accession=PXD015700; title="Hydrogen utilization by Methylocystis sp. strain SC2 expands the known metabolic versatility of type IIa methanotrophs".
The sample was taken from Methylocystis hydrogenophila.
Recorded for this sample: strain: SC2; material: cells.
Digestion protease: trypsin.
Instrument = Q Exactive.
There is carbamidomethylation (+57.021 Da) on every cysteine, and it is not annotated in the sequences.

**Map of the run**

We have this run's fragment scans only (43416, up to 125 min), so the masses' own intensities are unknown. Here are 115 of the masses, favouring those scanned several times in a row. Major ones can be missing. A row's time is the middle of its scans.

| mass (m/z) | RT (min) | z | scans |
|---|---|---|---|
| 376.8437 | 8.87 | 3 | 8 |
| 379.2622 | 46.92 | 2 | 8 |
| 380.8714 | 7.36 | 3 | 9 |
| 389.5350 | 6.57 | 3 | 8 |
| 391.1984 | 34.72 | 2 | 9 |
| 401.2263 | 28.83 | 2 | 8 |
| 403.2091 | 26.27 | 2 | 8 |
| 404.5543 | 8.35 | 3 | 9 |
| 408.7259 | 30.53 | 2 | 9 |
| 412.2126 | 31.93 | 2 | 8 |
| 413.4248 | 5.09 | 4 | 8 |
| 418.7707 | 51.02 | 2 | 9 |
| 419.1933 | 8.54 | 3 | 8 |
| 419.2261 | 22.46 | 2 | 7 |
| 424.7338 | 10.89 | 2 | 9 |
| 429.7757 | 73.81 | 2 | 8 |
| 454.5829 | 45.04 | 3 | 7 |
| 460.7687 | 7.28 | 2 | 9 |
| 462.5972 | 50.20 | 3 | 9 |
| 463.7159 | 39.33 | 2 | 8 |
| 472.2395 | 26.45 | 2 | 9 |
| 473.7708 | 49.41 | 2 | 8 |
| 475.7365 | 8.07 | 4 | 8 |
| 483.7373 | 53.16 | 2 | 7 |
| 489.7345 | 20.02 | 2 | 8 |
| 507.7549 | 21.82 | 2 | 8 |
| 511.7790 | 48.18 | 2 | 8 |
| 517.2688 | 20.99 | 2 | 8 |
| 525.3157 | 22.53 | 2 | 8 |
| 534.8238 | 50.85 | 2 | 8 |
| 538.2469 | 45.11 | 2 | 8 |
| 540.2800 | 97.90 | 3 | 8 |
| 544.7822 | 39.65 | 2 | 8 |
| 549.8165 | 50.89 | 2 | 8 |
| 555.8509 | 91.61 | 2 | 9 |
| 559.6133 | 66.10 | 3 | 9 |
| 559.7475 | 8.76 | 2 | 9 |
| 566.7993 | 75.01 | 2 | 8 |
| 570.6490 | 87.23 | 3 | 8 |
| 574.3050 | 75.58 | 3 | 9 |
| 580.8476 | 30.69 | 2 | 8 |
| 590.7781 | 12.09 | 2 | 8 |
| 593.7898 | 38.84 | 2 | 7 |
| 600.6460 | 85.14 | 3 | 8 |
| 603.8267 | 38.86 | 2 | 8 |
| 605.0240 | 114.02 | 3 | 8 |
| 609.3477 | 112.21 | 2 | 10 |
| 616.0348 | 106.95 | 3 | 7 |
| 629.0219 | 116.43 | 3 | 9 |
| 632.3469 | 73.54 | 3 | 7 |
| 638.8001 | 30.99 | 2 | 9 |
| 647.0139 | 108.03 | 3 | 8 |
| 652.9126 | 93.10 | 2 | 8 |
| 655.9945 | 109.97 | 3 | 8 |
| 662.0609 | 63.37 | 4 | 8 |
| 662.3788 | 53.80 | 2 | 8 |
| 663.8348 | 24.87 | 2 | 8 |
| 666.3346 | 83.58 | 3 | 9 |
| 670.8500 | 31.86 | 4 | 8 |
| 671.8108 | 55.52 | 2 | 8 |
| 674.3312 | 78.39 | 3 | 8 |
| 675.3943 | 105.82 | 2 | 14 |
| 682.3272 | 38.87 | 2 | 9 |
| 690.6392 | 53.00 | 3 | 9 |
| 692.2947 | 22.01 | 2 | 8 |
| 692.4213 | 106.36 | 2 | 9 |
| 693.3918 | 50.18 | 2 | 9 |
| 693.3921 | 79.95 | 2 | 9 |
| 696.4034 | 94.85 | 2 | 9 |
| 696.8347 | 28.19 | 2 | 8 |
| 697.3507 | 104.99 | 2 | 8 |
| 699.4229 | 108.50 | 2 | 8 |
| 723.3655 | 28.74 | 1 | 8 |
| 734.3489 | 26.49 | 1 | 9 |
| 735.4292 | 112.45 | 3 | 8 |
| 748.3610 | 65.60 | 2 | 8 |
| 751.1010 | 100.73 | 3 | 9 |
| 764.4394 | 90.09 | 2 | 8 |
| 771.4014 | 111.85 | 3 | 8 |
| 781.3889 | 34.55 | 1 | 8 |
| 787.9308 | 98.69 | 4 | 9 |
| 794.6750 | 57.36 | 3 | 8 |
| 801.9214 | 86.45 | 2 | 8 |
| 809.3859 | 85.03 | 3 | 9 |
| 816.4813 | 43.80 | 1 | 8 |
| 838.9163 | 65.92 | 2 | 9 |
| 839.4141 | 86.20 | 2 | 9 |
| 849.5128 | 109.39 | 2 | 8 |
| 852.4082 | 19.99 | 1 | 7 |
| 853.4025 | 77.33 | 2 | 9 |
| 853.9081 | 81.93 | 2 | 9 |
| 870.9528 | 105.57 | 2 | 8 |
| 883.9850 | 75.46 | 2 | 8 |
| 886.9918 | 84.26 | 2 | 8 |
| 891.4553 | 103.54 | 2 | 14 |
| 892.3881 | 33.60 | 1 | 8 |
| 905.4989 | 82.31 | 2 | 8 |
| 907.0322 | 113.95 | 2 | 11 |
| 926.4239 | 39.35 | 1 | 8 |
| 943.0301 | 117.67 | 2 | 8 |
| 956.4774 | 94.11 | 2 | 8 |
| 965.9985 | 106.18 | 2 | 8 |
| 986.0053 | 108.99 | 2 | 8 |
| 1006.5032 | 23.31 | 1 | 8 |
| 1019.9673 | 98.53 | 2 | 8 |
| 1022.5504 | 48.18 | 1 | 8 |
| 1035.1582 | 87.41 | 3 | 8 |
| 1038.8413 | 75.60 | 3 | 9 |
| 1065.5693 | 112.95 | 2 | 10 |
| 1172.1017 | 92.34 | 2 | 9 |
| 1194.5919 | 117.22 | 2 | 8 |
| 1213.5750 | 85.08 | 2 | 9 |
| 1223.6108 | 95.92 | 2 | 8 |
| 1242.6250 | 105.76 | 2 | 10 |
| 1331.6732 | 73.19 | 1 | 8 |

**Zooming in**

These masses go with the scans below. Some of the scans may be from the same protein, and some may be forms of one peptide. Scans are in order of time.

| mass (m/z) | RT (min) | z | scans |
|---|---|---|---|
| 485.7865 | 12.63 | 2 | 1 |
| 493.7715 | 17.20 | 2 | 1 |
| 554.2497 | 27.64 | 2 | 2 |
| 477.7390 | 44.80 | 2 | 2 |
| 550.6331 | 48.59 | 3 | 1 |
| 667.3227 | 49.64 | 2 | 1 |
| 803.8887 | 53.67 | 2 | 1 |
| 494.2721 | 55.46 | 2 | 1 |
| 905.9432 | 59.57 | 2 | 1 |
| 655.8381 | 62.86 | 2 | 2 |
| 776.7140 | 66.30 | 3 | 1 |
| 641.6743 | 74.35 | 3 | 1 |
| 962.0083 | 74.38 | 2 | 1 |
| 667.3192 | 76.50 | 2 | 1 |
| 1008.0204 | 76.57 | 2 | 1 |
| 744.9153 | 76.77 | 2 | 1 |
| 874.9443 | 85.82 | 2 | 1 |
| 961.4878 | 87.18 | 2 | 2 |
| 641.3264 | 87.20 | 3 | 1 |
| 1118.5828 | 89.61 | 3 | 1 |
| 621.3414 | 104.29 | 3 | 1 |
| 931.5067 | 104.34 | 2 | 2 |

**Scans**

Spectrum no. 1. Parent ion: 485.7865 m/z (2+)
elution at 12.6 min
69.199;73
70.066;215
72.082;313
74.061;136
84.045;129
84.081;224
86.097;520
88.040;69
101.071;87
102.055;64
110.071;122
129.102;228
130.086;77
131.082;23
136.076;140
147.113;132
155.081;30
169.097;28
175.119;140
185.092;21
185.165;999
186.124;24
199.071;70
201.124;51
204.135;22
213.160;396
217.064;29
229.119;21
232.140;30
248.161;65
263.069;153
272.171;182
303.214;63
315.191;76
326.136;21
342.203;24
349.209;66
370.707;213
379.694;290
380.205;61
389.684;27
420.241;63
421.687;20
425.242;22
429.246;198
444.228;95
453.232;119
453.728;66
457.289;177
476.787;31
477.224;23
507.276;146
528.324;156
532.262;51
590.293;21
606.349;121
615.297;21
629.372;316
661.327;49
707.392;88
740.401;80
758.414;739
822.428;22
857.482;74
Identified fragments: 175.119 [y(1)+], 272.171 [y(2)+], 457.289 [y(4)+], 528.324 [y(5)+], 629.372 [y(6)+], 315.191 [y(6)++], 758.414 [y(7)+], 857.482 [y(8)+], 429.246 [y(8)++], 213.160 [b(2)+], 342.203 [b(3)+], 740.401 [y(7)-H2O+], 370.707 [y(7)-H2O++], 420.241 [y(8)-H2O++], 425.242 [b(4)-H2O+], 185.165 [a(2)+], 476.787 [precursor-H2O++], 186.124 [int. GK], 201.124 [int. VE-CO], 229.119 [int. VE], 70.066 [imm(P)], 72.082 [imm(V)], 74.061 [imm(T)], 84.045 [imm(E-H2O)], 84.081 [imm(K-NH3)], 86.097 [imm(L/I)], 102.055 [imm(E)]
Possible sequences: {"LVETAGKPR": "high"}
From: Aminotransferase (F7D13_05080, A0ABX6EFA2, Methylocystis rosea)

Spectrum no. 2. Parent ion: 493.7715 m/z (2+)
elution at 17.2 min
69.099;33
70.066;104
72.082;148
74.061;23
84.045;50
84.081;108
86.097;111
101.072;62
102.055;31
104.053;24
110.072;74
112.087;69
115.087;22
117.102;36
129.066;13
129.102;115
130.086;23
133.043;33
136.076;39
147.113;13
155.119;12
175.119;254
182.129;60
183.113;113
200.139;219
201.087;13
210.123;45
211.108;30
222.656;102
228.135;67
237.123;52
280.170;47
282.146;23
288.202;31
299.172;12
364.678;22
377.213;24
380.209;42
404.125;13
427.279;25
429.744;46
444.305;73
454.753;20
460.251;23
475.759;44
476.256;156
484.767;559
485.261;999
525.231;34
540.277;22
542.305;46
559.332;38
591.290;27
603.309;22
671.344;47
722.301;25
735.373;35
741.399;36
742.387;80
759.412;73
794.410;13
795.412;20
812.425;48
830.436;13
Identified fragments: 175.119 [y(1)+], 444.305 [y(3)+], 559.332 [y(4)+], 280.170 [y(4)++], 759.412 [y(6)+], 380.209 [y(6)++], 429.744 [y(7)++], 228.135 [b(2)+], 299.172 [b(3)+], 812.425 [b(7)+], 427.279 [y(3)-NH3+], 542.305 [y(4)-NH3+], 671.344 [y(5)-NH3+], 741.399 [y(6)-H2O+], 742.387 [y(6)-NH3+], 210.123 [b(2)-H2O+], 211.108 [b(2)-NH3+], 282.146 [b(3)-NH3+], 525.231 [b(5)-H2O+], 794.410 [b(7)-H2O+], 101.072 [a(1)+], 200.139 [a(2)+], 484.767 [precursor-H2O++], 485.261 [precursor-NH3++], 201.087 [int. AE], 72.082 [imm(V)], 84.045 [imm(E-H2O)], 86.097 [imm(L/I)], 102.055 [imm(E)], 112.087 [imm(R-NH3)]
Possible sequences: {"QVAEDLRR": "fairly high"}
From: 1-deoxy-D-xylulose-5-phosphate synthase (dxs, A0ABX6EKD8, Methylocystis rosea)

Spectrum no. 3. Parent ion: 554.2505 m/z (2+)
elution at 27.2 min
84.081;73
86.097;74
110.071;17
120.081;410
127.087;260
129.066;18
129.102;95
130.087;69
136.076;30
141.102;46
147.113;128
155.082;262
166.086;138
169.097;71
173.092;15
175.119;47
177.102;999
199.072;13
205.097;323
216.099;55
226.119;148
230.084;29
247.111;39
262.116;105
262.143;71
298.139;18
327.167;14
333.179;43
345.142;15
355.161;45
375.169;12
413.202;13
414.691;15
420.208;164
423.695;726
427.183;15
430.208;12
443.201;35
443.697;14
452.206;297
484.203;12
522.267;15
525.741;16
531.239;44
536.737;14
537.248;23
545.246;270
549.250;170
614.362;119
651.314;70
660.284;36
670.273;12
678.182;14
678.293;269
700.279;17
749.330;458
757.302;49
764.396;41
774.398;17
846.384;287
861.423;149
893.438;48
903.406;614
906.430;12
Identified fragments: 147.113 [y(1)+], 262.143 [y(2)+], 333.179 [y(3)+], 420.208 [y(4)+], 549.250 [y(5)+], 678.293 [y(6)+], 749.330 [y(7)+], 375.169 [y(7)++], 846.384 [y(8)+], 423.695 [y(8)++], 903.406 [y(9)+], 452.206 [y(9)++], 525.741 [y(10)++], 205.097 [b(2)+], 262.116 [b(3)+], 430.208 [b(5)+], 129.102 [y(1)-H2O+], 130.087 [y(1)-NH3+], 531.239 [y(5)-H2O+], 660.284 [y(6)-H2O+], 414.691 [y(8)-H2O++], 443.201 [y(9)-H2O++], 443.697 [y(9)-NH3++], 177.102 [a(2)+], 545.246 [precursor-H2O++], 127.087 [int. GP-CO], 141.102 [int. PA-CO], 155.082 [int. GP], 169.097 [int. PA], 226.119 [int. GPA], 298.139 [int. PAE], 355.161 [int. GPAE], 427.183 [int. PAEE], 84.081 [imm(K-NH3)], 120.081 [imm(F)]
Possible sequences: {"GFGPAEESADK": "high"}
From: 1-deoxy-D-xylulose-5-phosphate synthase (dxs, A0ABX6EKD8, Methylocystis rosea)
Likely interfering peptide: TNELSQASMK (2+), giving 216.099 [b(2)+], 345.142 [b(3)+], 651.314 [y(6)+], 764.396 [y(7)+], 893.438 [y(8)+]

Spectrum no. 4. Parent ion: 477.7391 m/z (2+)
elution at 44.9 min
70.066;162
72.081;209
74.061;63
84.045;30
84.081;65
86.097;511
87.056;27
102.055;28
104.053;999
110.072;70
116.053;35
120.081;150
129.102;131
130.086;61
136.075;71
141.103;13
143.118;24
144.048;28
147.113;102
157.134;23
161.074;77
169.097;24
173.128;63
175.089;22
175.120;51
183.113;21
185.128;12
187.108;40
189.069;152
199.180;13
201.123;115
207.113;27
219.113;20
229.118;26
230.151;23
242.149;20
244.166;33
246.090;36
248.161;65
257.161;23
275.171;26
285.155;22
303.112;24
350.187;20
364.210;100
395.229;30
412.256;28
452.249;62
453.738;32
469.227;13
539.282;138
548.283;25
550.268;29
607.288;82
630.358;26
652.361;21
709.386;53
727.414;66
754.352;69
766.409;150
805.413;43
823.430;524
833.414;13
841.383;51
Identified fragments: 147.113 [y(1)+], 248.161 [y(2)+], 395.229 [y(3)+], 452.249 [y(4)+], 539.282 [y(5)+], 652.361 [y(6)+], 709.386 [y(7)+], 766.409 [y(8)+], 823.430 [y(9)+], 189.069 [b(2)+], 246.090 [b(3)+], 303.112 [b(4)+], 129.102 [y(1)-H2O+], 130.086 [y(1)-NH3+], 230.151 [y(2)-H2O+], 805.413 [y(9)-H2O+], 161.074 [a(2)+], 469.227 [precursor-NH3++], 173.128 [int. LS-CO], 183.113 [int. LS-H2O], 201.123 [int. LS], 285.155 [int. GGGL], 74.061 [imm(T)], 84.081 [imm(K-NH3)], 86.097 [imm(L/I)], 104.053 [imm(M)], 120.081 [imm(F)]
Possible sequences: {"MGGGLSGFTK": "high"}
From: 1-deoxy-D-xylulose-5-phosphate synthase (dxs, A0ABX6EKD8, Methylocystis rosea)

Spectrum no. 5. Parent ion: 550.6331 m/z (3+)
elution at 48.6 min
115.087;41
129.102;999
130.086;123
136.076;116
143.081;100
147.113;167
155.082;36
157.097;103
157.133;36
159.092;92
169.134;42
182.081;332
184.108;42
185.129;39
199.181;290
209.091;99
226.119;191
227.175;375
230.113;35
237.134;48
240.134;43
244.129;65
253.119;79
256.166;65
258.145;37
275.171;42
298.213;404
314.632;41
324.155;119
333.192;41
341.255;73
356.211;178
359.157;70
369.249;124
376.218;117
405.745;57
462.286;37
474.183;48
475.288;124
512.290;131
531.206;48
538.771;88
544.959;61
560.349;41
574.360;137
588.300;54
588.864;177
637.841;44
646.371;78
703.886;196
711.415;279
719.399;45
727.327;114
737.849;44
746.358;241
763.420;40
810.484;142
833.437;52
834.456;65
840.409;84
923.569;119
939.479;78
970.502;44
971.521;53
Identified fragments: 147.113 [y(1)+], 275.171 [y(2)+], 376.218 [y(3)+], 475.288 [y(4)+], 574.360 [y(5)+], 711.415 [y(6)+], 356.211 [y(6)++], 810.484 [y(7)+], 405.745 [y(7)++], 923.569 [y(8)+], 462.286 [y(8)++], 560.349 [y(10)++], 588.864 [y(11)++], 646.371 [y(12)++], 703.886 [y(13)++], 512.290 [y(14)+++], 244.129 [b(2)+], 359.157 [b(3)+], 474.183 [b(4)+], 531.206 [b(5)+], 314.632 [b(6)++], 727.327 [b(7)+], 840.409 [b(8)+], 939.479 [b(9)+], 538.771 [b(10)++], 637.841 [b(12)++], 129.102 [y(1)-H2O+], 130.086 [y(1)-NH3+], 258.145 [y(2)-NH3+], 226.119 [b(2)-H2O+], 544.959 [precursor-NH3+++], 155.082 [int. GP], 230.113 [int. TQ], 237.134 [int. VH]
Possible sequences: {"DKDDGPVLVHVVTQK": "high"}
From: 1-deoxy-D-xylulose-5-phosphate synthase (dxs, A0ABX6EKD8, Methylocystis rosea)

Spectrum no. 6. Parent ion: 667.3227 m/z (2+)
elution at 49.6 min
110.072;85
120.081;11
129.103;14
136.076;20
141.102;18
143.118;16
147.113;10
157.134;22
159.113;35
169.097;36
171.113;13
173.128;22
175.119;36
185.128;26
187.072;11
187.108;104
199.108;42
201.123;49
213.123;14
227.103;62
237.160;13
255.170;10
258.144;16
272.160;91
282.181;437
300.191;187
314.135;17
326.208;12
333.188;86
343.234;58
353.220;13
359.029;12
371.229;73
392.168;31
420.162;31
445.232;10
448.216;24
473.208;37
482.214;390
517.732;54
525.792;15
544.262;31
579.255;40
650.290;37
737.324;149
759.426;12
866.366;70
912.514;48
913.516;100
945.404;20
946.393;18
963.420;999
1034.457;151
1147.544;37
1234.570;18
Identified fragments: no assignments
Possible sequences: no confident match

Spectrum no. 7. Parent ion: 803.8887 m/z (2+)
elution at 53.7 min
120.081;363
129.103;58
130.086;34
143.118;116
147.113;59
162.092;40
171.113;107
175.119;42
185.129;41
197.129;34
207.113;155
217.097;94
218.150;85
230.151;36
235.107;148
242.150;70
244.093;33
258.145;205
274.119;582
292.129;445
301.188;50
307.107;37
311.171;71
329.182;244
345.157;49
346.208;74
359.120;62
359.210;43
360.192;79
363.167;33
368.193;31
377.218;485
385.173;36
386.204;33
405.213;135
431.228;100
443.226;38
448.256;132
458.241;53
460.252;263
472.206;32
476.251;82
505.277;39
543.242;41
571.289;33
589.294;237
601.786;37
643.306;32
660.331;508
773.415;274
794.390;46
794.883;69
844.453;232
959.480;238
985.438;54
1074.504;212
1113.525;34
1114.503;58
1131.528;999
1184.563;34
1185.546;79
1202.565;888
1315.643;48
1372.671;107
Identified fragments: 147.113 [y(1)+], 218.150 [y(2)+], 346.208 [y(3)+], 460.252 [y(4)+], 589.294 [y(5)+], 660.331 [y(6)+], 773.415 [y(7)+], 844.453 [y(8)+], 959.480 [y(9)+], 1074.504 [y(10)+], 1131.528 [y(11)+], 1202.565 [y(12)+], 601.786 [y(12)++], 1315.643 [y(13)+], 1372.671 [y(14)+], 235.107 [b(2)+], 292.129 [b(3)+], 405.213 [b(4)+], 476.251 [b(5)+], 129.103 [y(1)-H2O+], 130.086 [y(1)-NH3+], 329.182 [y(3)-NH3+], 443.226 [y(4)-NH3+], 571.289 [y(5)-H2O+], 643.306 [y(6)-NH3+], 1113.525 [y(11)-H2O+], 1114.503 [y(11)-NH3+], 1184.563 [y(12)-H2O+], 1185.546 [y(12)-NH3+], 217.097 [b(2)-H2O+], 274.119 [b(3)-H2O+], 458.241 [b(5)-H2O+], 207.113 [a(2)+], 377.218 [a(4)+], 448.256 [a(5)+], 794.883 [precursor-H2O++], 143.118 [int. GL-CO], 171.113 [int. GL], 185.129 [int. LA], 242.150 [int. GLA], 244.093 [int. EN], 258.145 [int. SGL], 359.120 [int. AGDD], 120.081 [imm(F)]
Possible sequences: {"FSGLAGDDALAENQAK": "high"}
From: Heme-binding protein (F7D13_09505, A0ABX6EJE1, Methylocystis rosea)

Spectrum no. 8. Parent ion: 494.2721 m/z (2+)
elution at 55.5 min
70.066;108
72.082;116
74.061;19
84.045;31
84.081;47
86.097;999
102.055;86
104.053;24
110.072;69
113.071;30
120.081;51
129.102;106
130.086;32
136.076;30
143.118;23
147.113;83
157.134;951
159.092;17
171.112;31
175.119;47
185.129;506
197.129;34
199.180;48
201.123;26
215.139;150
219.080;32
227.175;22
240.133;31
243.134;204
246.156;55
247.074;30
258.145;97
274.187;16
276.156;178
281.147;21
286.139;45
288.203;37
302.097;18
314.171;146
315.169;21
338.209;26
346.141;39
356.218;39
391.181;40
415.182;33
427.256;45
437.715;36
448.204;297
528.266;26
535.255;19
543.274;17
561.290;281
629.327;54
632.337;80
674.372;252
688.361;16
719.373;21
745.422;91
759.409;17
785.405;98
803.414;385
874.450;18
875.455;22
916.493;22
Identified fragments: 147.113 [y(1)+], 276.156 [y(2)+], 391.181 [y(3)+], 448.204 [y(4)+], 561.290 [y(5)+], 281.147 [y(5)++], 674.372 [y(6)+], 803.414 [y(7)+], 916.493 [y(8)+], 185.129 [b(2)+], 314.171 [b(3)+], 427.256 [b(4)+], 129.102 [y(1)-H2O+], 130.086 [y(1)-NH3+], 258.145 [y(2)-H2O+], 543.274 [y(5)-H2O+], 785.405 [y(7)-H2O+], 157.134 [a(2)+], 143.118 [int. LG-CO], 171.112 [int. LG], 199.180 [int. LL-CO], 215.139 [int. LE-CO], 227.175 [int. LL], 243.134 [int. LE], 286.139 [int. LGD], 302.097 [int. GDE], 338.209 [int. LEL-H2O], 356.218 [int. LEL], 415.182 [int. LGDE], 84.045 [imm(E-H2O)], 84.081 [imm(K-NH3)], 86.097 [imm(L/I)], 102.055 [imm(E)]
Possible sequences: {"ALELLGDEK": "high"}
From: 1-deoxy-D-xylulose-5-phosphate synthase (dxs, A0ABX6EKD8, Methylocystis rosea)

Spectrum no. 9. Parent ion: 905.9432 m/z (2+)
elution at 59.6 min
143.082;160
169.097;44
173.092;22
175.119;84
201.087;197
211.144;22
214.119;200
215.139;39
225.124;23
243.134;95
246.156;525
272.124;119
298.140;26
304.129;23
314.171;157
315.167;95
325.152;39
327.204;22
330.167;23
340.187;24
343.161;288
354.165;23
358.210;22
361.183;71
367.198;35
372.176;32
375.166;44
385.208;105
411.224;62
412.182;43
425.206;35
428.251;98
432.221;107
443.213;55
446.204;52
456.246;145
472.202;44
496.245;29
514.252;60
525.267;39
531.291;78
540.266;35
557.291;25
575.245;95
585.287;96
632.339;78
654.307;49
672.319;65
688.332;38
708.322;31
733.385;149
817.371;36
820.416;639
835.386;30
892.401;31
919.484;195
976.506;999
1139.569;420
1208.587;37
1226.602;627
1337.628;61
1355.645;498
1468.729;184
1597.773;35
Identified fragments: 175.119 [y(1)+], 246.156 [y(2)+], 361.183 [y(3)+], 432.221 [y(4)+], 531.291 [y(5)+], 632.339 [y(6)+], 733.385 [y(7)+], 820.416 [y(8)+], 919.484 [y(9)+], 976.506 [y(10)+], 1139.569 [y(11)+], 1226.602 [y(12)+], 1355.645 [y(13)+], 1468.729 [y(14)+], 1597.773 [y(15)+], 143.082 [b(2)+], 214.119 [b(3)+], 343.161 [b(4)+], 456.246 [b(5)+], 585.287 [b(6)+], 672.319 [b(7)+], 835.386 [b(8)+], 892.401 [b(9)+], 1208.587 [y(12)-H2O+], 1337.628 [y(13)-H2O+], 325.152 [b(4)-H2O+], 654.307 [b(7)-H2O+], 817.371 [b(8)-H2O+], 315.167 [a(4)+], 428.251 [a(5)+], 557.291 [a(6)+], 173.092 [int. AE-CO], 201.087 [int. AE], 215.139 [int. EL-CO], 225.124 [int. EL-H2O], 243.134 [int. EL], 272.124 [int. AAE], 314.171 [int. AEL], 330.167 [int. LES], 354.165 [int. ELE-H2O], 372.176 [int. ELE], 385.208 [int. AAEL], 443.213 [int. AELE]
Possible sequences: {"AAAELESYGVSTTVADAR": "high"}
From: a variant or close relative of 1-deoxy-D-xylulose-5-phosphate synthase (dxs, A0ABX6EKD8, Methylocystis rosea)

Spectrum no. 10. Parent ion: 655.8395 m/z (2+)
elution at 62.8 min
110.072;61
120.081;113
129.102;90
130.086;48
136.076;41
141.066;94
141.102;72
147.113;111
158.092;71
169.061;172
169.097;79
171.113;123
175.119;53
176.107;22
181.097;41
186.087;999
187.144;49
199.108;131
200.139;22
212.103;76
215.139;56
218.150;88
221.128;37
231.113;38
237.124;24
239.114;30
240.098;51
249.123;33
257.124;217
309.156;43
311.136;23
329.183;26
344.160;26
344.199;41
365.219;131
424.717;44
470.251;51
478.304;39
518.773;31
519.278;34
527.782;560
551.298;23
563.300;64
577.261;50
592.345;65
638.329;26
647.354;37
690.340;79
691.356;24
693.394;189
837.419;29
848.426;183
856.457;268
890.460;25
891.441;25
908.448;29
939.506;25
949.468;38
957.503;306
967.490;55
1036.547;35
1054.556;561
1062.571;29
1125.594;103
Identified fragments: 147.113 [y(1)+], 218.150 [y(2)+], 365.219 [y(3)+], 478.304 [y(4)+], 592.345 [y(5)+], 693.394 [y(6)+], 856.457 [y(7)+], 957.503 [y(8)+], 1054.556 [y(9)+], 527.782 [y(9)++], 1125.594 [y(10)+], 563.300 [y(10)++], 186.087 [b(2)+], 257.124 [b(3)+], 129.102 [y(1)-H2O+], 130.086 [y(1)-NH3+], 200.139 [y(2)-H2O+], 470.251 [y(8)-H2O++], 1036.547 [y(9)-H2O+], 518.773 [y(9)-H2O++], 169.061 [b(2)-NH3+], 239.114 [b(3)-H2O+], 240.098 [b(3)-NH3+], 158.092 [a(2)+], 141.102 [int. AP-CO], 169.097 [int. AP], 171.113 [int. PT-CO], 181.097 [int. PT-H2O], 199.108 [int. PT], 329.183 [int. TNI], 577.261 [int. PTYTN], 120.081 [imm(F)], 136.076 [imm(Y)], 519.278 [y(9)-H2O++ 13C]
Possible sequences: {"ANAPTYTNIFAK": "high"}
From: 1-deoxy-D-xylulose-5-phosphate synthase (dxs, A0ABX6EKD8, Methylocystis rosea)

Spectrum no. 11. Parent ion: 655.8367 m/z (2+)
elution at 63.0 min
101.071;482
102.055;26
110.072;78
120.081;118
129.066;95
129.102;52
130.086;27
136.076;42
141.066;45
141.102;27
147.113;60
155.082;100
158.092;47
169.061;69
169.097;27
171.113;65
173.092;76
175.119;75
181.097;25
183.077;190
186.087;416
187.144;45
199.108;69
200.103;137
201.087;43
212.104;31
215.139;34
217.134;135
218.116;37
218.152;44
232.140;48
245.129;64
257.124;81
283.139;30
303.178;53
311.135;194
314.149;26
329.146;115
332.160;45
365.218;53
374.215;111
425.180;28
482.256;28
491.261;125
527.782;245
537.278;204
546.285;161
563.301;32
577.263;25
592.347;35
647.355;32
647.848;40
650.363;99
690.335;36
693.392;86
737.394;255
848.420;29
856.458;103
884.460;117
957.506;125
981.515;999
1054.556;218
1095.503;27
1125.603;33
Same precursor as scan 10 and at about the same time. Recurring here: scan 10's y(5)+, y(6)+, y(7)+, y(8)+, y(9)+, y(9)++, y(10)+ and y(10)++.
Identified fragments: 147.113 [y(1)+], 218.152 [y(2)+], 365.218 [y(3)+], 592.347 [y(5)+], 693.392 [y(6)+], 856.458 [y(7)+], 957.506 [y(8)+], 1054.556 [y(9)+], 527.782 [y(9)++], 1125.603 [y(10)+], 563.301 [y(10)++], 186.087 [b(2)+], 257.124 [b(3)+], 129.102 [y(1)-H2O+], 130.086 [y(1)-NH3+], 169.061 [b(2)-NH3+], 158.092 [a(2)+], 283.139 [int. NAP], 577.263 [int. PTYTN], 120.081 [imm(F)], 136.076 [imm(Y)]
Possible sequences: {"ANAPTYTNIFAK": "high"}
From: 1-deoxy-D-xylulose-5-phosphate synthase (dxs, A0ABX6EKD8, Methylocystis rosea)
Likely interfering peptide: EAQPFSLYAAGR (2+), giving 175.119 [y(1)+], 201.087 [b(2)+], 232.140 [y(2)+], 303.178 [y(3)+], 329.146 [b(3)+], 374.215 [y(4)+], 537.278 [y(5)+], 650.363 [y(6)+], 737.394 [y(7)+], 884.460 [y(8)+], 981.515 [y(9)+]

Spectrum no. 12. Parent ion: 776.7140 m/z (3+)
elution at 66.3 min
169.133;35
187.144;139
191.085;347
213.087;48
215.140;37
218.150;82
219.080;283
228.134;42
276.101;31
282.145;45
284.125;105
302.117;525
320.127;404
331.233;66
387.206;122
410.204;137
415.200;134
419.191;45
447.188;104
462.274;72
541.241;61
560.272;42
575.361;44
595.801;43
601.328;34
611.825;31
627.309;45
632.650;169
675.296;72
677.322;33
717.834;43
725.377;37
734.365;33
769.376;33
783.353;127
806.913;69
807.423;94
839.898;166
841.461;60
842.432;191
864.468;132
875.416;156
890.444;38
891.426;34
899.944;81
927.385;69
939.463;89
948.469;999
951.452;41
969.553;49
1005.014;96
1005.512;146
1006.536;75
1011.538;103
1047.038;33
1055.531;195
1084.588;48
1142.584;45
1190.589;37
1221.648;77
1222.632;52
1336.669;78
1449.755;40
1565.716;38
Identified fragments: 218.150 [y(2)+], 331.233 [y(3)+], 462.274 [y(4)+], 575.361 [y(5)+], 841.461 [y(7)+], 969.553 [y(8)+], 1084.588 [y(9)+], 1221.648 [y(10)+], 1336.669 [y(11)+], 1449.755 [y(12)+], 725.377 [y(12)++], 806.913 [y(13)++], 842.432 [y(14)++], 899.944 [y(15)++], 948.469 [y(16)++], 1005.014 [y(17)++], 1055.531 [y(18)++], 219.080 [b(2)+], 320.127 [b(3)+], 891.426 [y(15)-NH3++], 939.463 [y(16)-H2O++], 302.117 [b(3)-H2O+], 415.200 [b(4)-H2O+], 191.085 [a(2)+], 187.144 [int. TL-CO], 213.087 [int. PD], 215.140 [int. TL], 284.125 [int. PDA], 447.188 [int. PDAY], 560.272 [int. PDAYI], 675.296 [int. PDAYID], 1005.512 [y(17)++ 13C]
Possible sequences: {"SMTLPDAYIDHDKHELMIAK": "high"}
From: 1-deoxy-D-xylulose-5-phosphate synthase (dxs, A0ABX6EKD8, Methylocystis rosea)

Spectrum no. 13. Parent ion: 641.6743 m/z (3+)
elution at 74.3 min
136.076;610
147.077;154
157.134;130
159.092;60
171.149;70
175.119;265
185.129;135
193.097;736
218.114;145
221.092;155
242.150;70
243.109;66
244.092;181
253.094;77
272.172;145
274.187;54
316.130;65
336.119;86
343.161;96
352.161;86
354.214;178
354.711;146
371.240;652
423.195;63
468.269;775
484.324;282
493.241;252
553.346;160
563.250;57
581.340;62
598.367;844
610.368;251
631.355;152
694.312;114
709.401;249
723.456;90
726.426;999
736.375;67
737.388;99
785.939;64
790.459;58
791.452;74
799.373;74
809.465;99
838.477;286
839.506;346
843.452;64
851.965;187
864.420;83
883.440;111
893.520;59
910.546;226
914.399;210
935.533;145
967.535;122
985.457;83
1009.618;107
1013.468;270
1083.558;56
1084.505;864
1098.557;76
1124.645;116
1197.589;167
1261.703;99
Identified fragments: 175.119 [y(1)+], 274.187 [y(2)+], 371.240 [y(3)+], 484.324 [y(4)+], 598.367 [y(5)+], 726.426 [y(6)+], 839.506 [y(7)+], 910.546 [y(8)+], 1009.618 [y(9)+], 1124.645 [y(10)+], 1261.703 [y(11)+], 631.355 [y(11)++], 851.965 [y(15)++], 221.092 [b(2)+], 336.119 [b(3)+], 563.250 [b(5)+], 799.373 [b(7)+], 914.399 [b(8)+], 1013.468 [b(9)+], 1084.505 [b(10)+], 1197.589 [b(11)+], 354.214 [y(3)-NH3+], 581.340 [y(5)-NH3+], 709.401 [y(6)-NH3+], 893.520 [y(8)-NH3+], 785.939 [y(14)-NH3++], 843.452 [y(15)-NH3++], 193.097 [a(2)+], 157.134 [int. AI-CO], 185.129 [int. AI], 242.150 [int. IQ], 243.109 [int. QN], 244.092 [int. DQ], 253.094 [int. HD], 343.161 [int. DQV], 352.161 [int. VHD], 136.076 [imm(Y)]
Possible sequences: {"GYDQVVHDVAIQNLPVR": "high"}
From: 1-deoxy-D-xylulose-5-phosphate synthase (dxs, A0ABX6EKD8, Methylocystis rosea)

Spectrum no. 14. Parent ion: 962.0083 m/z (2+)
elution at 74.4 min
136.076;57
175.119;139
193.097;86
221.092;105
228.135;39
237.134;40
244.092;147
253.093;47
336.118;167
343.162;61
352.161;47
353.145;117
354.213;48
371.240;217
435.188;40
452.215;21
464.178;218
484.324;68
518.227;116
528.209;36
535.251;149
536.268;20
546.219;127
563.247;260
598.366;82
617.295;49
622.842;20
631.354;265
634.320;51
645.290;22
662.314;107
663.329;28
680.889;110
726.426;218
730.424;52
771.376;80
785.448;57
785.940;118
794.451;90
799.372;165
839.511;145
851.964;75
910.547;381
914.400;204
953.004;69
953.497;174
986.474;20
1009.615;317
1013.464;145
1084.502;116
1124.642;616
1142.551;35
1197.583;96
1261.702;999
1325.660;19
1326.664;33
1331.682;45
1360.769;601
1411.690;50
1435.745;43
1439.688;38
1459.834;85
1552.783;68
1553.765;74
The same neutral mass as scan 13, in a different charge state and at about the same time. Recurring here: that scan's y(6)+, y(7)+, y(8)+, y(9)+, y(10)+, y(11)+, y(11)++ and y(15)++.
Identified fragments: 175.119 [y(1)+], 371.240 [y(3)+], 484.324 [y(4)+], 598.366 [y(5)+], 726.426 [y(6)+], 839.511 [y(7)+], 910.547 [y(8)+], 1009.615 [y(9)+], 1124.642 [y(10)+], 1261.702 [y(11)+], 631.354 [y(11)++], 1360.769 [y(12)+], 680.889 [y(12)++], 1459.834 [y(13)+], 730.424 [y(13)++], 794.451 [y(14)++], 851.964 [y(15)++], 221.092 [b(2)+], 336.118 [b(3)+], 464.178 [b(4)+], 563.247 [b(5)+], 662.314 [b(6)+], 799.372 [b(7)+], 914.400 [b(8)+], 1013.464 [b(9)+], 1084.502 [b(10)+], 1197.583 [b(11)+], 1325.660 [b(12)+], 663.329 [b(12)++], 1439.688 [b(13)+], 1552.783 [b(14)+], 354.213 [y(3)-NH3+], 622.842 [y(11)-NH3++], 785.448 [y(14)-H2O++], 785.940 [y(14)-NH3++], 546.219 [b(5)-NH3+], 645.290 [b(6)-NH3+], 193.097 [a(2)+], 535.251 [a(5)+], 634.320 [a(6)+], 771.376 [a(7)+], 1411.690 [a(13)+], 953.004 [precursor-H2O++], 953.497 [precursor-NH3++], 228.135 [int. QV], 237.134 [int. VH], 244.092 [int. DQ], 253.093 [int. HD], 343.162 [int. DQV], 352.161 [int. VHD], 136.076 [imm(Y)]
Possible sequences: {"GYDQVVHDVAIQNLPVR": "high"}
From: 1-deoxy-D-xylulose-5-phosphate synthase (dxs, A0ABX6EKD8, Methylocystis rosea)

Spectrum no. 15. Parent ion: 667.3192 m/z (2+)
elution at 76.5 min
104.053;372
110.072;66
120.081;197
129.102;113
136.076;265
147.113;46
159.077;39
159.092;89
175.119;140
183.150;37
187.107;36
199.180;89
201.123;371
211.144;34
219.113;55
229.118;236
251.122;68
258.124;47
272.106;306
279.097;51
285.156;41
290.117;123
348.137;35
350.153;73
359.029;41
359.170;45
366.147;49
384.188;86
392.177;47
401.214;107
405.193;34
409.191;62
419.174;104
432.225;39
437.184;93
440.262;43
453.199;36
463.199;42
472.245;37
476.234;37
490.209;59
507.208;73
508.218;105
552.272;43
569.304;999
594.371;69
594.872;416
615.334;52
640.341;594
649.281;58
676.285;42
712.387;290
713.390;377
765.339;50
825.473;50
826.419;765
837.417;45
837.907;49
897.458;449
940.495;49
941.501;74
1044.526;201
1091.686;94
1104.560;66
Identified fragments: 175.119 [y(1)+], 401.214 [y(3)+], 569.304 [y(5)+], 640.341 [y(6)+], 826.419 [y(7)+], 897.458 [y(8)+], 1044.526 [y(9)+], 159.077 [b(2)+], 290.117 [b(3)+], 437.184 [b(4)+], 508.218 [b(5)+], 765.339 [b(7)+], 384.188 [y(3)-NH3+], 552.272 [y(5)-NH3+], 272.106 [b(3)-H2O+], 419.174 [b(4)-H2O+], 490.209 [b(5)-H2O+], 676.285 [b(6)-H2O+], 409.191 [a(4)+], 219.113 [int. FA], 258.124 [int. AW], 348.137 [int. SMF-H2O], 350.153 [int. MFA], 366.147 [int. SMF], 405.193 [int. FAW], 104.053 [imm(M)], 120.081 [imm(F)], 159.092 [imm(W)]
Possible sequences: {"ASMFAWAPAPER": "high"}
From: Aminotransferase (F7D13_05080, A0ABX6EFA2, Methylocystis rosea)

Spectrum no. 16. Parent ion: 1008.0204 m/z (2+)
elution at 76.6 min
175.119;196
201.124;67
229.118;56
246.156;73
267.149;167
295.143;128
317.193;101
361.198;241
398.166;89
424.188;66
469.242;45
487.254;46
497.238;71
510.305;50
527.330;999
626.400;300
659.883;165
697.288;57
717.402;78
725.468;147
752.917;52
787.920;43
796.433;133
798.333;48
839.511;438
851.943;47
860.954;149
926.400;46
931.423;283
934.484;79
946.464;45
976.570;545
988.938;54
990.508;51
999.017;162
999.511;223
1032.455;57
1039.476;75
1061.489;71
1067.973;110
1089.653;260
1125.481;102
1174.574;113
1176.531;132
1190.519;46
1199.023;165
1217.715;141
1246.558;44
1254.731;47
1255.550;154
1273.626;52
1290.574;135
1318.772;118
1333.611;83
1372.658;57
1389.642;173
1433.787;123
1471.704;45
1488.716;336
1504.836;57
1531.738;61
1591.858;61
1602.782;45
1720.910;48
Identified fragments: no assignments
Possible sequences: unassigned

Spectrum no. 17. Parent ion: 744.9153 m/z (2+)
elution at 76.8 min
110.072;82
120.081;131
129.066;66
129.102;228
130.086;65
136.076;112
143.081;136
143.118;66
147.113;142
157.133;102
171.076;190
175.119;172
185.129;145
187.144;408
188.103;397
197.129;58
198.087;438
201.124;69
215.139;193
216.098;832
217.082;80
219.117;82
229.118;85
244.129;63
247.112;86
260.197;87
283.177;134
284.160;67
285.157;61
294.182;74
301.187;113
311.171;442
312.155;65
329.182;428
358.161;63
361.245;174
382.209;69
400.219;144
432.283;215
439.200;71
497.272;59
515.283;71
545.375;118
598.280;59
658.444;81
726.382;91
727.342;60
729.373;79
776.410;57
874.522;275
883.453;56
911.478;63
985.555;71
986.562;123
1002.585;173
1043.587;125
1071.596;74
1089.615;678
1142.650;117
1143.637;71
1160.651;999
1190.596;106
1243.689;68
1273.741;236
Identified fragments: 147.113 [y(1)+], 260.197 [y(2)+], 361.245 [y(3)+], 432.283 [y(4)+], 658.444 [y(6)+], 874.522 [y(8)+], 1002.585 [y(9)+], 1089.615 [y(10)+], 1160.651 [y(11)+], 1273.741 [y(12)+], 216.098 [b(2)+], 329.182 [b(3)+], 400.219 [b(4)+], 129.102 [y(1)-H2O+], 130.086 [y(1)-NH3+], 985.555 [y(9)-NH3+], 1071.596 [y(10)-H2O+], 1142.650 [y(11)-H2O+], 198.087 [b(2)-H2O+], 311.171 [b(3)-H2O+], 312.155 [b(3)-NH3+], 382.209 [b(4)-H2O+], 598.280 [b(6)-NH3+], 188.103 [a(2)+], 301.187 [a(3)+], 157.133 [int. IA-CO], 185.129 [int. IA], 187.144 [int. TI-CO], 197.129 [int. TI-H2O], 201.124 [int. SL], 215.139 [int. TI], 217.082 [int. ES]
Possible sequences: {"NTIASQESLLATLK": "high"}
From: Membrane fusion protein (MFP) family protein (EHO51_00100, A0A3G8M010, Methylocystis rosea)

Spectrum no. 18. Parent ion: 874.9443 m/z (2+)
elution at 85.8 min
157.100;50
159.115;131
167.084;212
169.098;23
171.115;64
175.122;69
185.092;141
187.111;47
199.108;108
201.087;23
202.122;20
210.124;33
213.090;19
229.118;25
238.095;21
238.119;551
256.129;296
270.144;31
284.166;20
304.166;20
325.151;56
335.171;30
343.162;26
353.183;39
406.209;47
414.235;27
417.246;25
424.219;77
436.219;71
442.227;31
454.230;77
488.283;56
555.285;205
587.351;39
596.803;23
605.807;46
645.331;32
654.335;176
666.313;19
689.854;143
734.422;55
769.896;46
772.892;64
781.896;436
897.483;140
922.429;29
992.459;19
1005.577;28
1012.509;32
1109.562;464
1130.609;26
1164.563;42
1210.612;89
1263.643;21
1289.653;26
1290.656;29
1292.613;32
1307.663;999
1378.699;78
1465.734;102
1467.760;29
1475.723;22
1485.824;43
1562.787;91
Identified fragments: 175.122 [y(1)+], 417.246 [y(3)+], 488.283 [y(4)+], 587.351 [y(5)+], 734.422 [y(6)+], 897.483 [y(7)+], 1012.509 [y(8)+], 1109.562 [y(9)+], 555.285 [y(9)++], 1210.612 [y(10)+], 605.807 [y(10)++], 1307.663 [y(11)+], 654.335 [y(11)++], 1378.699 [y(12)+], 689.854 [y(12)++], 1465.734 [y(13)+], 1562.787 [y(14)+], 781.896 [y(14)++], 187.111 [b(2)+], 442.227 [b(5)+], 596.803 [y(10)-H2O++], 1289.653 [y(11)-H2O+], 645.331 [y(11)-H2O++], 772.892 [y(14)-H2O++], 169.098 [b(2)-H2O+], 353.183 [b(4)-H2O+], 424.219 [b(5)-H2O+], 159.115 [a(2)+], 414.235 [a(5)+], 185.092 [int. PS], 199.108 [int. PT], 238.119 [int. PSA-H2O], 256.129 [int. PSA], 270.144 [int. APT], 454.230 [int. PSAPT], 1290.656 [y(11)-H2O+ 13C]
Possible sequences: {"SVPSAPTPDYFVALER": "high"}
From: Aminotransferase (F7D13_05080, A0ABX6EFA2, Methylocystis rosea)

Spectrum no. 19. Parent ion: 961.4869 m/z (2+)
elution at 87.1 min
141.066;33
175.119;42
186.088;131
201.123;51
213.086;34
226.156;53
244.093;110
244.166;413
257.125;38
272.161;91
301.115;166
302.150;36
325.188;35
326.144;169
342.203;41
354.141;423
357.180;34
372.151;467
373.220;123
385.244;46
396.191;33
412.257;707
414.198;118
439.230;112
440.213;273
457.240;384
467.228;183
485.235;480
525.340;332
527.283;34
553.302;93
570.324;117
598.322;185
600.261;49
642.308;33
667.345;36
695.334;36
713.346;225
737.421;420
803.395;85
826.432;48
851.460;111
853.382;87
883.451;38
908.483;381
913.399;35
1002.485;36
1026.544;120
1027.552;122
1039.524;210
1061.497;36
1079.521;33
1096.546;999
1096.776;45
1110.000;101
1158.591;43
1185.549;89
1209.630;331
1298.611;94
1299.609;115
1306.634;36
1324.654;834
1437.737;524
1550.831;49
Identified fragments: 244.166 [y(2)+], 412.257 [y(4)+], 525.340 [y(5)+], 737.421 [y(7)+], 851.460 [y(8)+], 908.483 [y(9)+], 1039.524 [y(10)+], 1096.546 [y(11)+], 1209.630 [y(12)+], 1324.654 [y(13)+], 1437.737 [y(14)+], 1550.831 [y(15)+], 186.088 [b(3)+], 257.125 [b(4)+], 372.151 [b(5)+], 485.235 [b(6)+], 598.322 [b(7)+], 713.346 [b(8)+], 826.432 [b(9)+], 883.451 [b(10)+], 1185.549 [b(13)+], 226.156 [y(2)-H2O+], 1079.521 [y(11)-NH3+], 1306.634 [y(13)-H2O+], 354.141 [b(5)-H2O+], 467.228 [b(6)-H2O+], 695.334 [b(8)-H2O+], 457.240 [a(6)+], 570.324 [a(7)+], 213.086 [int. PD], 244.093 [int. GAD], 301.115 [int. GGAD], 342.203 [int. DII], 440.213 [int. NPDL]
Possible sequences: {"AGGADIIDLGMGNPDLPAPK": "high"}
From: Aminotransferase (F7D13_05080, A0ABX6EFA2, Methylocystis rosea)

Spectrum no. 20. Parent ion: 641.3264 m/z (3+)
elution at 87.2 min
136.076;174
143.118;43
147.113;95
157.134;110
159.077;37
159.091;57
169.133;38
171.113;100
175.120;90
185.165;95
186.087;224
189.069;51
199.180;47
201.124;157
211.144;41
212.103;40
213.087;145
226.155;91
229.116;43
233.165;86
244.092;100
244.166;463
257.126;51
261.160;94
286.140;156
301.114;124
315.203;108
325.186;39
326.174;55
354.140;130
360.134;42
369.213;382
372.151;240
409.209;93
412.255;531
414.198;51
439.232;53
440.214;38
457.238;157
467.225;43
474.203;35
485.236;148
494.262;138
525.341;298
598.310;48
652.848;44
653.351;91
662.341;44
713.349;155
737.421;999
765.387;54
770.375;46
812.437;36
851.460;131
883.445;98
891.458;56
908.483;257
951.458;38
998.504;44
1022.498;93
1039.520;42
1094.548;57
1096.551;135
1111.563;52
Same neutral mass as scan 19, at another charge and at about the same time. The peaks in common include that scan's y(2)+, y(4)+, y(5)+, y(7)+, y(8)+, y(9)+, y(10)+ and y(11)+.
Identified fragments: 147.113 [y(1)+], 244.166 [y(2)+], 315.203 [y(3)+], 412.255 [y(4)+], 525.341 [y(5)+], 737.421 [y(7)+], 369.213 [y(7)++], 851.460 [y(8)+], 908.483 [y(9)+], 1039.520 [y(10)+], 1096.551 [y(11)+], 186.087 [b(3)+], 257.126 [b(4)+], 372.151 [b(5)+], 485.236 [b(6)+], 713.349 [b(8)+], 883.445 [b(10)+], 226.155 [y(2)-H2O+], 891.458 [y(9)-NH3+], 1022.498 [y(10)-NH3+], 354.140 [b(5)-H2O+], 467.225 [b(6)-H2O+], 457.238 [a(6)+], 143.118 [int. LG-CO], 171.113 [int. LG], 189.069 [int. GM], 201.124 [int. DI-CO], 211.144 [int. LP], 212.103 [int. NP], 213.087 [int. PD], 229.116 [int. DI], 244.092 [int. GAD], 286.140 [int. DLG], 301.114 [int. GGAD], 360.134 [int. GMGN], 440.214 [int. NPDL], 494.262 [int. PDLPA]
Possible sequences: {"AGGADIIDLGMGNPDLPAPK": "high"}
From: Aminotransferase (F7D13_05080, A0ABX6EFA2, Methylocystis rosea)

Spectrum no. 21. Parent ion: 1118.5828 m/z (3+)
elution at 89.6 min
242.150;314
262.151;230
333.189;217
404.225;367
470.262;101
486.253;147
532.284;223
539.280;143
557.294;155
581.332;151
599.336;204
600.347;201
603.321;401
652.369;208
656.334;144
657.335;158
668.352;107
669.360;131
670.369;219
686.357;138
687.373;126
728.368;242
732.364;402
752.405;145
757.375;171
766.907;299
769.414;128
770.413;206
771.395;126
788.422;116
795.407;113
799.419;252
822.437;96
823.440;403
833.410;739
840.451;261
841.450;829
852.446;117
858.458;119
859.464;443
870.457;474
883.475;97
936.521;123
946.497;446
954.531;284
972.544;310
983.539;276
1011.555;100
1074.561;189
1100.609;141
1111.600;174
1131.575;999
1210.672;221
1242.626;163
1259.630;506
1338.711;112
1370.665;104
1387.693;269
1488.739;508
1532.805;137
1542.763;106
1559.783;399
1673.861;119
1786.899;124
Identified fragments: 262.151 [y(2)+], 333.189 [y(3)+], 404.225 [y(4)+], 532.284 [y(5)+], 603.321 [y(6)+], 732.364 [y(7)+], 833.410 [y(8)+], 946.497 [y(9)+], 1074.561 [y(10)+], 1131.575 [y(11)+], 1259.630 [y(12)+], 1387.693 [y(13)+], 1488.739 [y(14)+], 1559.783 [y(15)+], 1786.899 [y(17)+], 242.150 [b(3)+], 470.262 [b(5)+], 557.294 [b(6)+], 799.419 [b(8)+], 870.457 [b(9)+], 983.539 [b(10)+], 1111.600 [b(11)+], 1210.672 [b(12)+], 1370.665 [y(13)-NH3+], 1542.763 [y(15)-NH3+], 539.280 [b(6)-H2O+], 652.369 [b(7)-H2O+], 852.446 [b(9)-H2O+]
Possible sequences: {"AAVIDSIEALQVQQTNLATQQGQLTEAQAASR": "high"}
From: Membrane fusion protein (MFP) family protein (EHO51_00100, A0A3G8M010, Methylocystis rosea)

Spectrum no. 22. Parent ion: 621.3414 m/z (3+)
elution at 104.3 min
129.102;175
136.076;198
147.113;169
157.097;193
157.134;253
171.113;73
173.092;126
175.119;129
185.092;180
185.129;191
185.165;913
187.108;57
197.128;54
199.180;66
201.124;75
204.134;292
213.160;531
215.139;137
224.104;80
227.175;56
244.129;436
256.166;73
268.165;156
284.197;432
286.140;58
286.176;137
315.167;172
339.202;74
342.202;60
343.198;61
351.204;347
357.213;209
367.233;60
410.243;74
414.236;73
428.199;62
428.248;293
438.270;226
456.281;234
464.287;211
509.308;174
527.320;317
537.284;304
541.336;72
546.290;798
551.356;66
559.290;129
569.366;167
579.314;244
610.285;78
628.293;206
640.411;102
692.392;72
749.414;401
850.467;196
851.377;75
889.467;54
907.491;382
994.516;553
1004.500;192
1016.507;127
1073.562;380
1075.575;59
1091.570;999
Identified fragments: 147.113 [y(1)+], 204.134 [y(2)+], 351.204 [y(3)+], 464.287 [y(4)+], 579.314 [y(5)+], 692.392 [y(6)+], 749.414 [y(7)+], 850.467 [y(8)+], 907.491 [y(9)+], 994.516 [y(10)+], 1091.570 [y(11)+], 546.290 [y(11)++], 213.160 [b(2)+], 284.197 [b(3)+], 569.366 [b(6)+], 640.411 [b(7)+], 129.102 [y(1)-H2O+], 187.108 [y(2)-NH3+], 889.467 [y(9)-H2O+], 1073.562 [y(11)-H2O+], 537.284 [y(11)-H2O++], 551.356 [b(6)-H2O+], 185.165 [a(2)+], 157.097 [int. PS-CO], 157.134 [int. AI-CO], 171.113 [int. VA], 173.092 [int. TA], 185.092 [int. PS], 185.129 [int. AI], 197.128 [int. IT-H2O], 215.139 [int. IT], 244.129 [int. TAA], 268.165 [int. AIT-H2O], 286.140 [int. GLD], 286.176 [int. AIT], 342.202 [int. LDI], 357.213 [int. AITA]
Possible sequences: {"IVAITAAMPSGTGLDIFGK": "high"}
From: 1-deoxy-D-xylulose-5-phosphate synthase (dxs, A0ABX6EKD8, Methylocystis rosea)

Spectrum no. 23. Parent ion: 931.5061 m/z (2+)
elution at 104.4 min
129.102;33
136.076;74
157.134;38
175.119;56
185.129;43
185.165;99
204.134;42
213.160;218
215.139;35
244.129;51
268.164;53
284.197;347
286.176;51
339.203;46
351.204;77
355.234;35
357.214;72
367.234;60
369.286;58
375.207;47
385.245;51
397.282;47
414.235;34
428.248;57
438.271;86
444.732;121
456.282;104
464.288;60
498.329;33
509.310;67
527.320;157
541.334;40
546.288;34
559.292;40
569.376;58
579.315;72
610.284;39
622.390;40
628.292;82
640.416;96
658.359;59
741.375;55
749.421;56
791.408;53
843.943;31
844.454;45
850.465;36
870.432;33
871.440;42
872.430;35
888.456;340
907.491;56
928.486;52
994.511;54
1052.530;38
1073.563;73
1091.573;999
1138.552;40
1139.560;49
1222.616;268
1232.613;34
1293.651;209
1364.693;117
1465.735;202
The same neutral mass as scan 22, in a different charge state and at about the same time. Shared peaks include scan 22's y(4)+, y(5)+, y(7)+, y(8)+, y(9)+, y(10)+, y(11)+ and y(11)++.
Identified fragments: 204.134 [y(2)+], 351.204 [y(3)+], 464.288 [y(4)+], 579.315 [y(5)+], 749.421 [y(7)+], 850.465 [y(8)+], 907.491 [y(9)+], 994.511 [y(10)+], 1091.573 [y(11)+], 546.288 [y(11)++], 1222.616 [y(12)+], 1293.651 [y(13)+], 1364.693 [y(14)+], 1465.735 [y(15)+], 213.160 [b(2)+], 284.197 [b(3)+], 397.282 [b(4)+], 498.329 [b(5)+], 129.102 [y(1)-H2O+], 1073.563 [y(11)-H2O+], 622.390 [b(7)-H2O+], 185.165 [a(2)+], 369.286 [a(4)+], 157.134 [int. AI-CO], 185.129 [int. AI], 215.139 [int. IT], 244.129 [int. TAA], 268.164 [int. AIT-H2O], 286.176 [int. AIT], 357.214 [int. AITA], 385.245 [int. VAIT]
Possible sequences: {"IVAITAAMPSGTGLDIFGK": "high"}
From: 1-deoxy-D-xylulose-5-phosphate synthase (dxs, A0ABX6EKD8, Methylocystis rosea)

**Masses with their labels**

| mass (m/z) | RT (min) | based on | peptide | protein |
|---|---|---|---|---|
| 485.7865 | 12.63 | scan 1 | LVETAGKPR | Aminotransferase (A0ABX6EFA2) |
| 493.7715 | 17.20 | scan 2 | QVAEDLRR | dxs |
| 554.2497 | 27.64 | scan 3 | GFGPAEESADK | dxs |
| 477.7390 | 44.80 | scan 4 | MGGGLSGFTK | dxs |
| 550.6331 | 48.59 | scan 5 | DKDDGPVLVHVVTQK | dxs |
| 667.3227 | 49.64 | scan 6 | not assigned | - |
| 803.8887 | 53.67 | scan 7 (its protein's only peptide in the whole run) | FSGLAGDDALAENQAK | Heme-binding protein (A0ABX6EJE1) (rests on one peptide) |
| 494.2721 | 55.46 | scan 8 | ALELLGDEK | dxs |
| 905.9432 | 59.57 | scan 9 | AAAELESYGVSTTVADAR | a variant or close relative of dxs |
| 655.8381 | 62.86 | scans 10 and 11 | ANAPTYTNIFAK | dxs |
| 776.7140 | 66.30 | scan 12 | SMTLPDAYIDHDKHELMIAK | dxs |
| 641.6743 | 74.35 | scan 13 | GYDQVVHDVAIQNLPVR | dxs |
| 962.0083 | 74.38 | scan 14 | GYDQVVHDVAIQNLPVR | dxs |
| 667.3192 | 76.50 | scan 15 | ASMFAWAPAPER | Aminotransferase (A0ABX6EFA2) |
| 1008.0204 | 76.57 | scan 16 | not assigned | - |
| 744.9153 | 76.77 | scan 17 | NTIASQESLLATLK | Membrane fusion protein (MFP) family protein (A0A3G8M010) |
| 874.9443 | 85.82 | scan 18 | SVPSAPTPDYFVALER | Aminotransferase (A0ABX6EFA2) |
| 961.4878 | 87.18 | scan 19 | AGGADIIDLGMGNPDLPAPK | Aminotransferase (A0ABX6EFA2) |
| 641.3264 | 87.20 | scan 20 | AGGADIIDLGMGNPDLPAPK | Aminotransferase (A0ABX6EFA2) |
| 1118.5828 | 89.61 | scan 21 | AAVIDSIEALQVQQTNLATQQGQLTEAQAASR | Membrane fusion protein (MFP) family protein (A0A3G8M010) |
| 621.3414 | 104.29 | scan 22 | IVAITAAMPSGTGLDIFGK | dxs |
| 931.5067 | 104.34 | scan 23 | IVAITAAMPSGTGLDIFGK | dxs |

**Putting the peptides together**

- Scans 1, 15, 18, 19 and 20: 4 peptides of Aminotransferase (F7D13_05080, A0ABX6EFA2, Methylocystis rosea). These scans cover residues 27-46, 52-60, 142-157 and 320-331 of its 405 residues.
- Scans 2, 3, 4, 5, 8, 9, 10, 11, 12, 13, 14, 22 and 23: 10 peptides of 1-deoxy-D-xylulose-5-phosphate synthase (dxs, A0ABX6EKD8, Methylocystis rosea) or of its close relatives.
- Scans 17 and 21: 2 peptides of Membrane fusion protein (MFP) family protein (EHO51_00100, A0A3G8M010, Methylocystis rosea). These scans cover residues 217-230 and 248-279 of its 497 residues.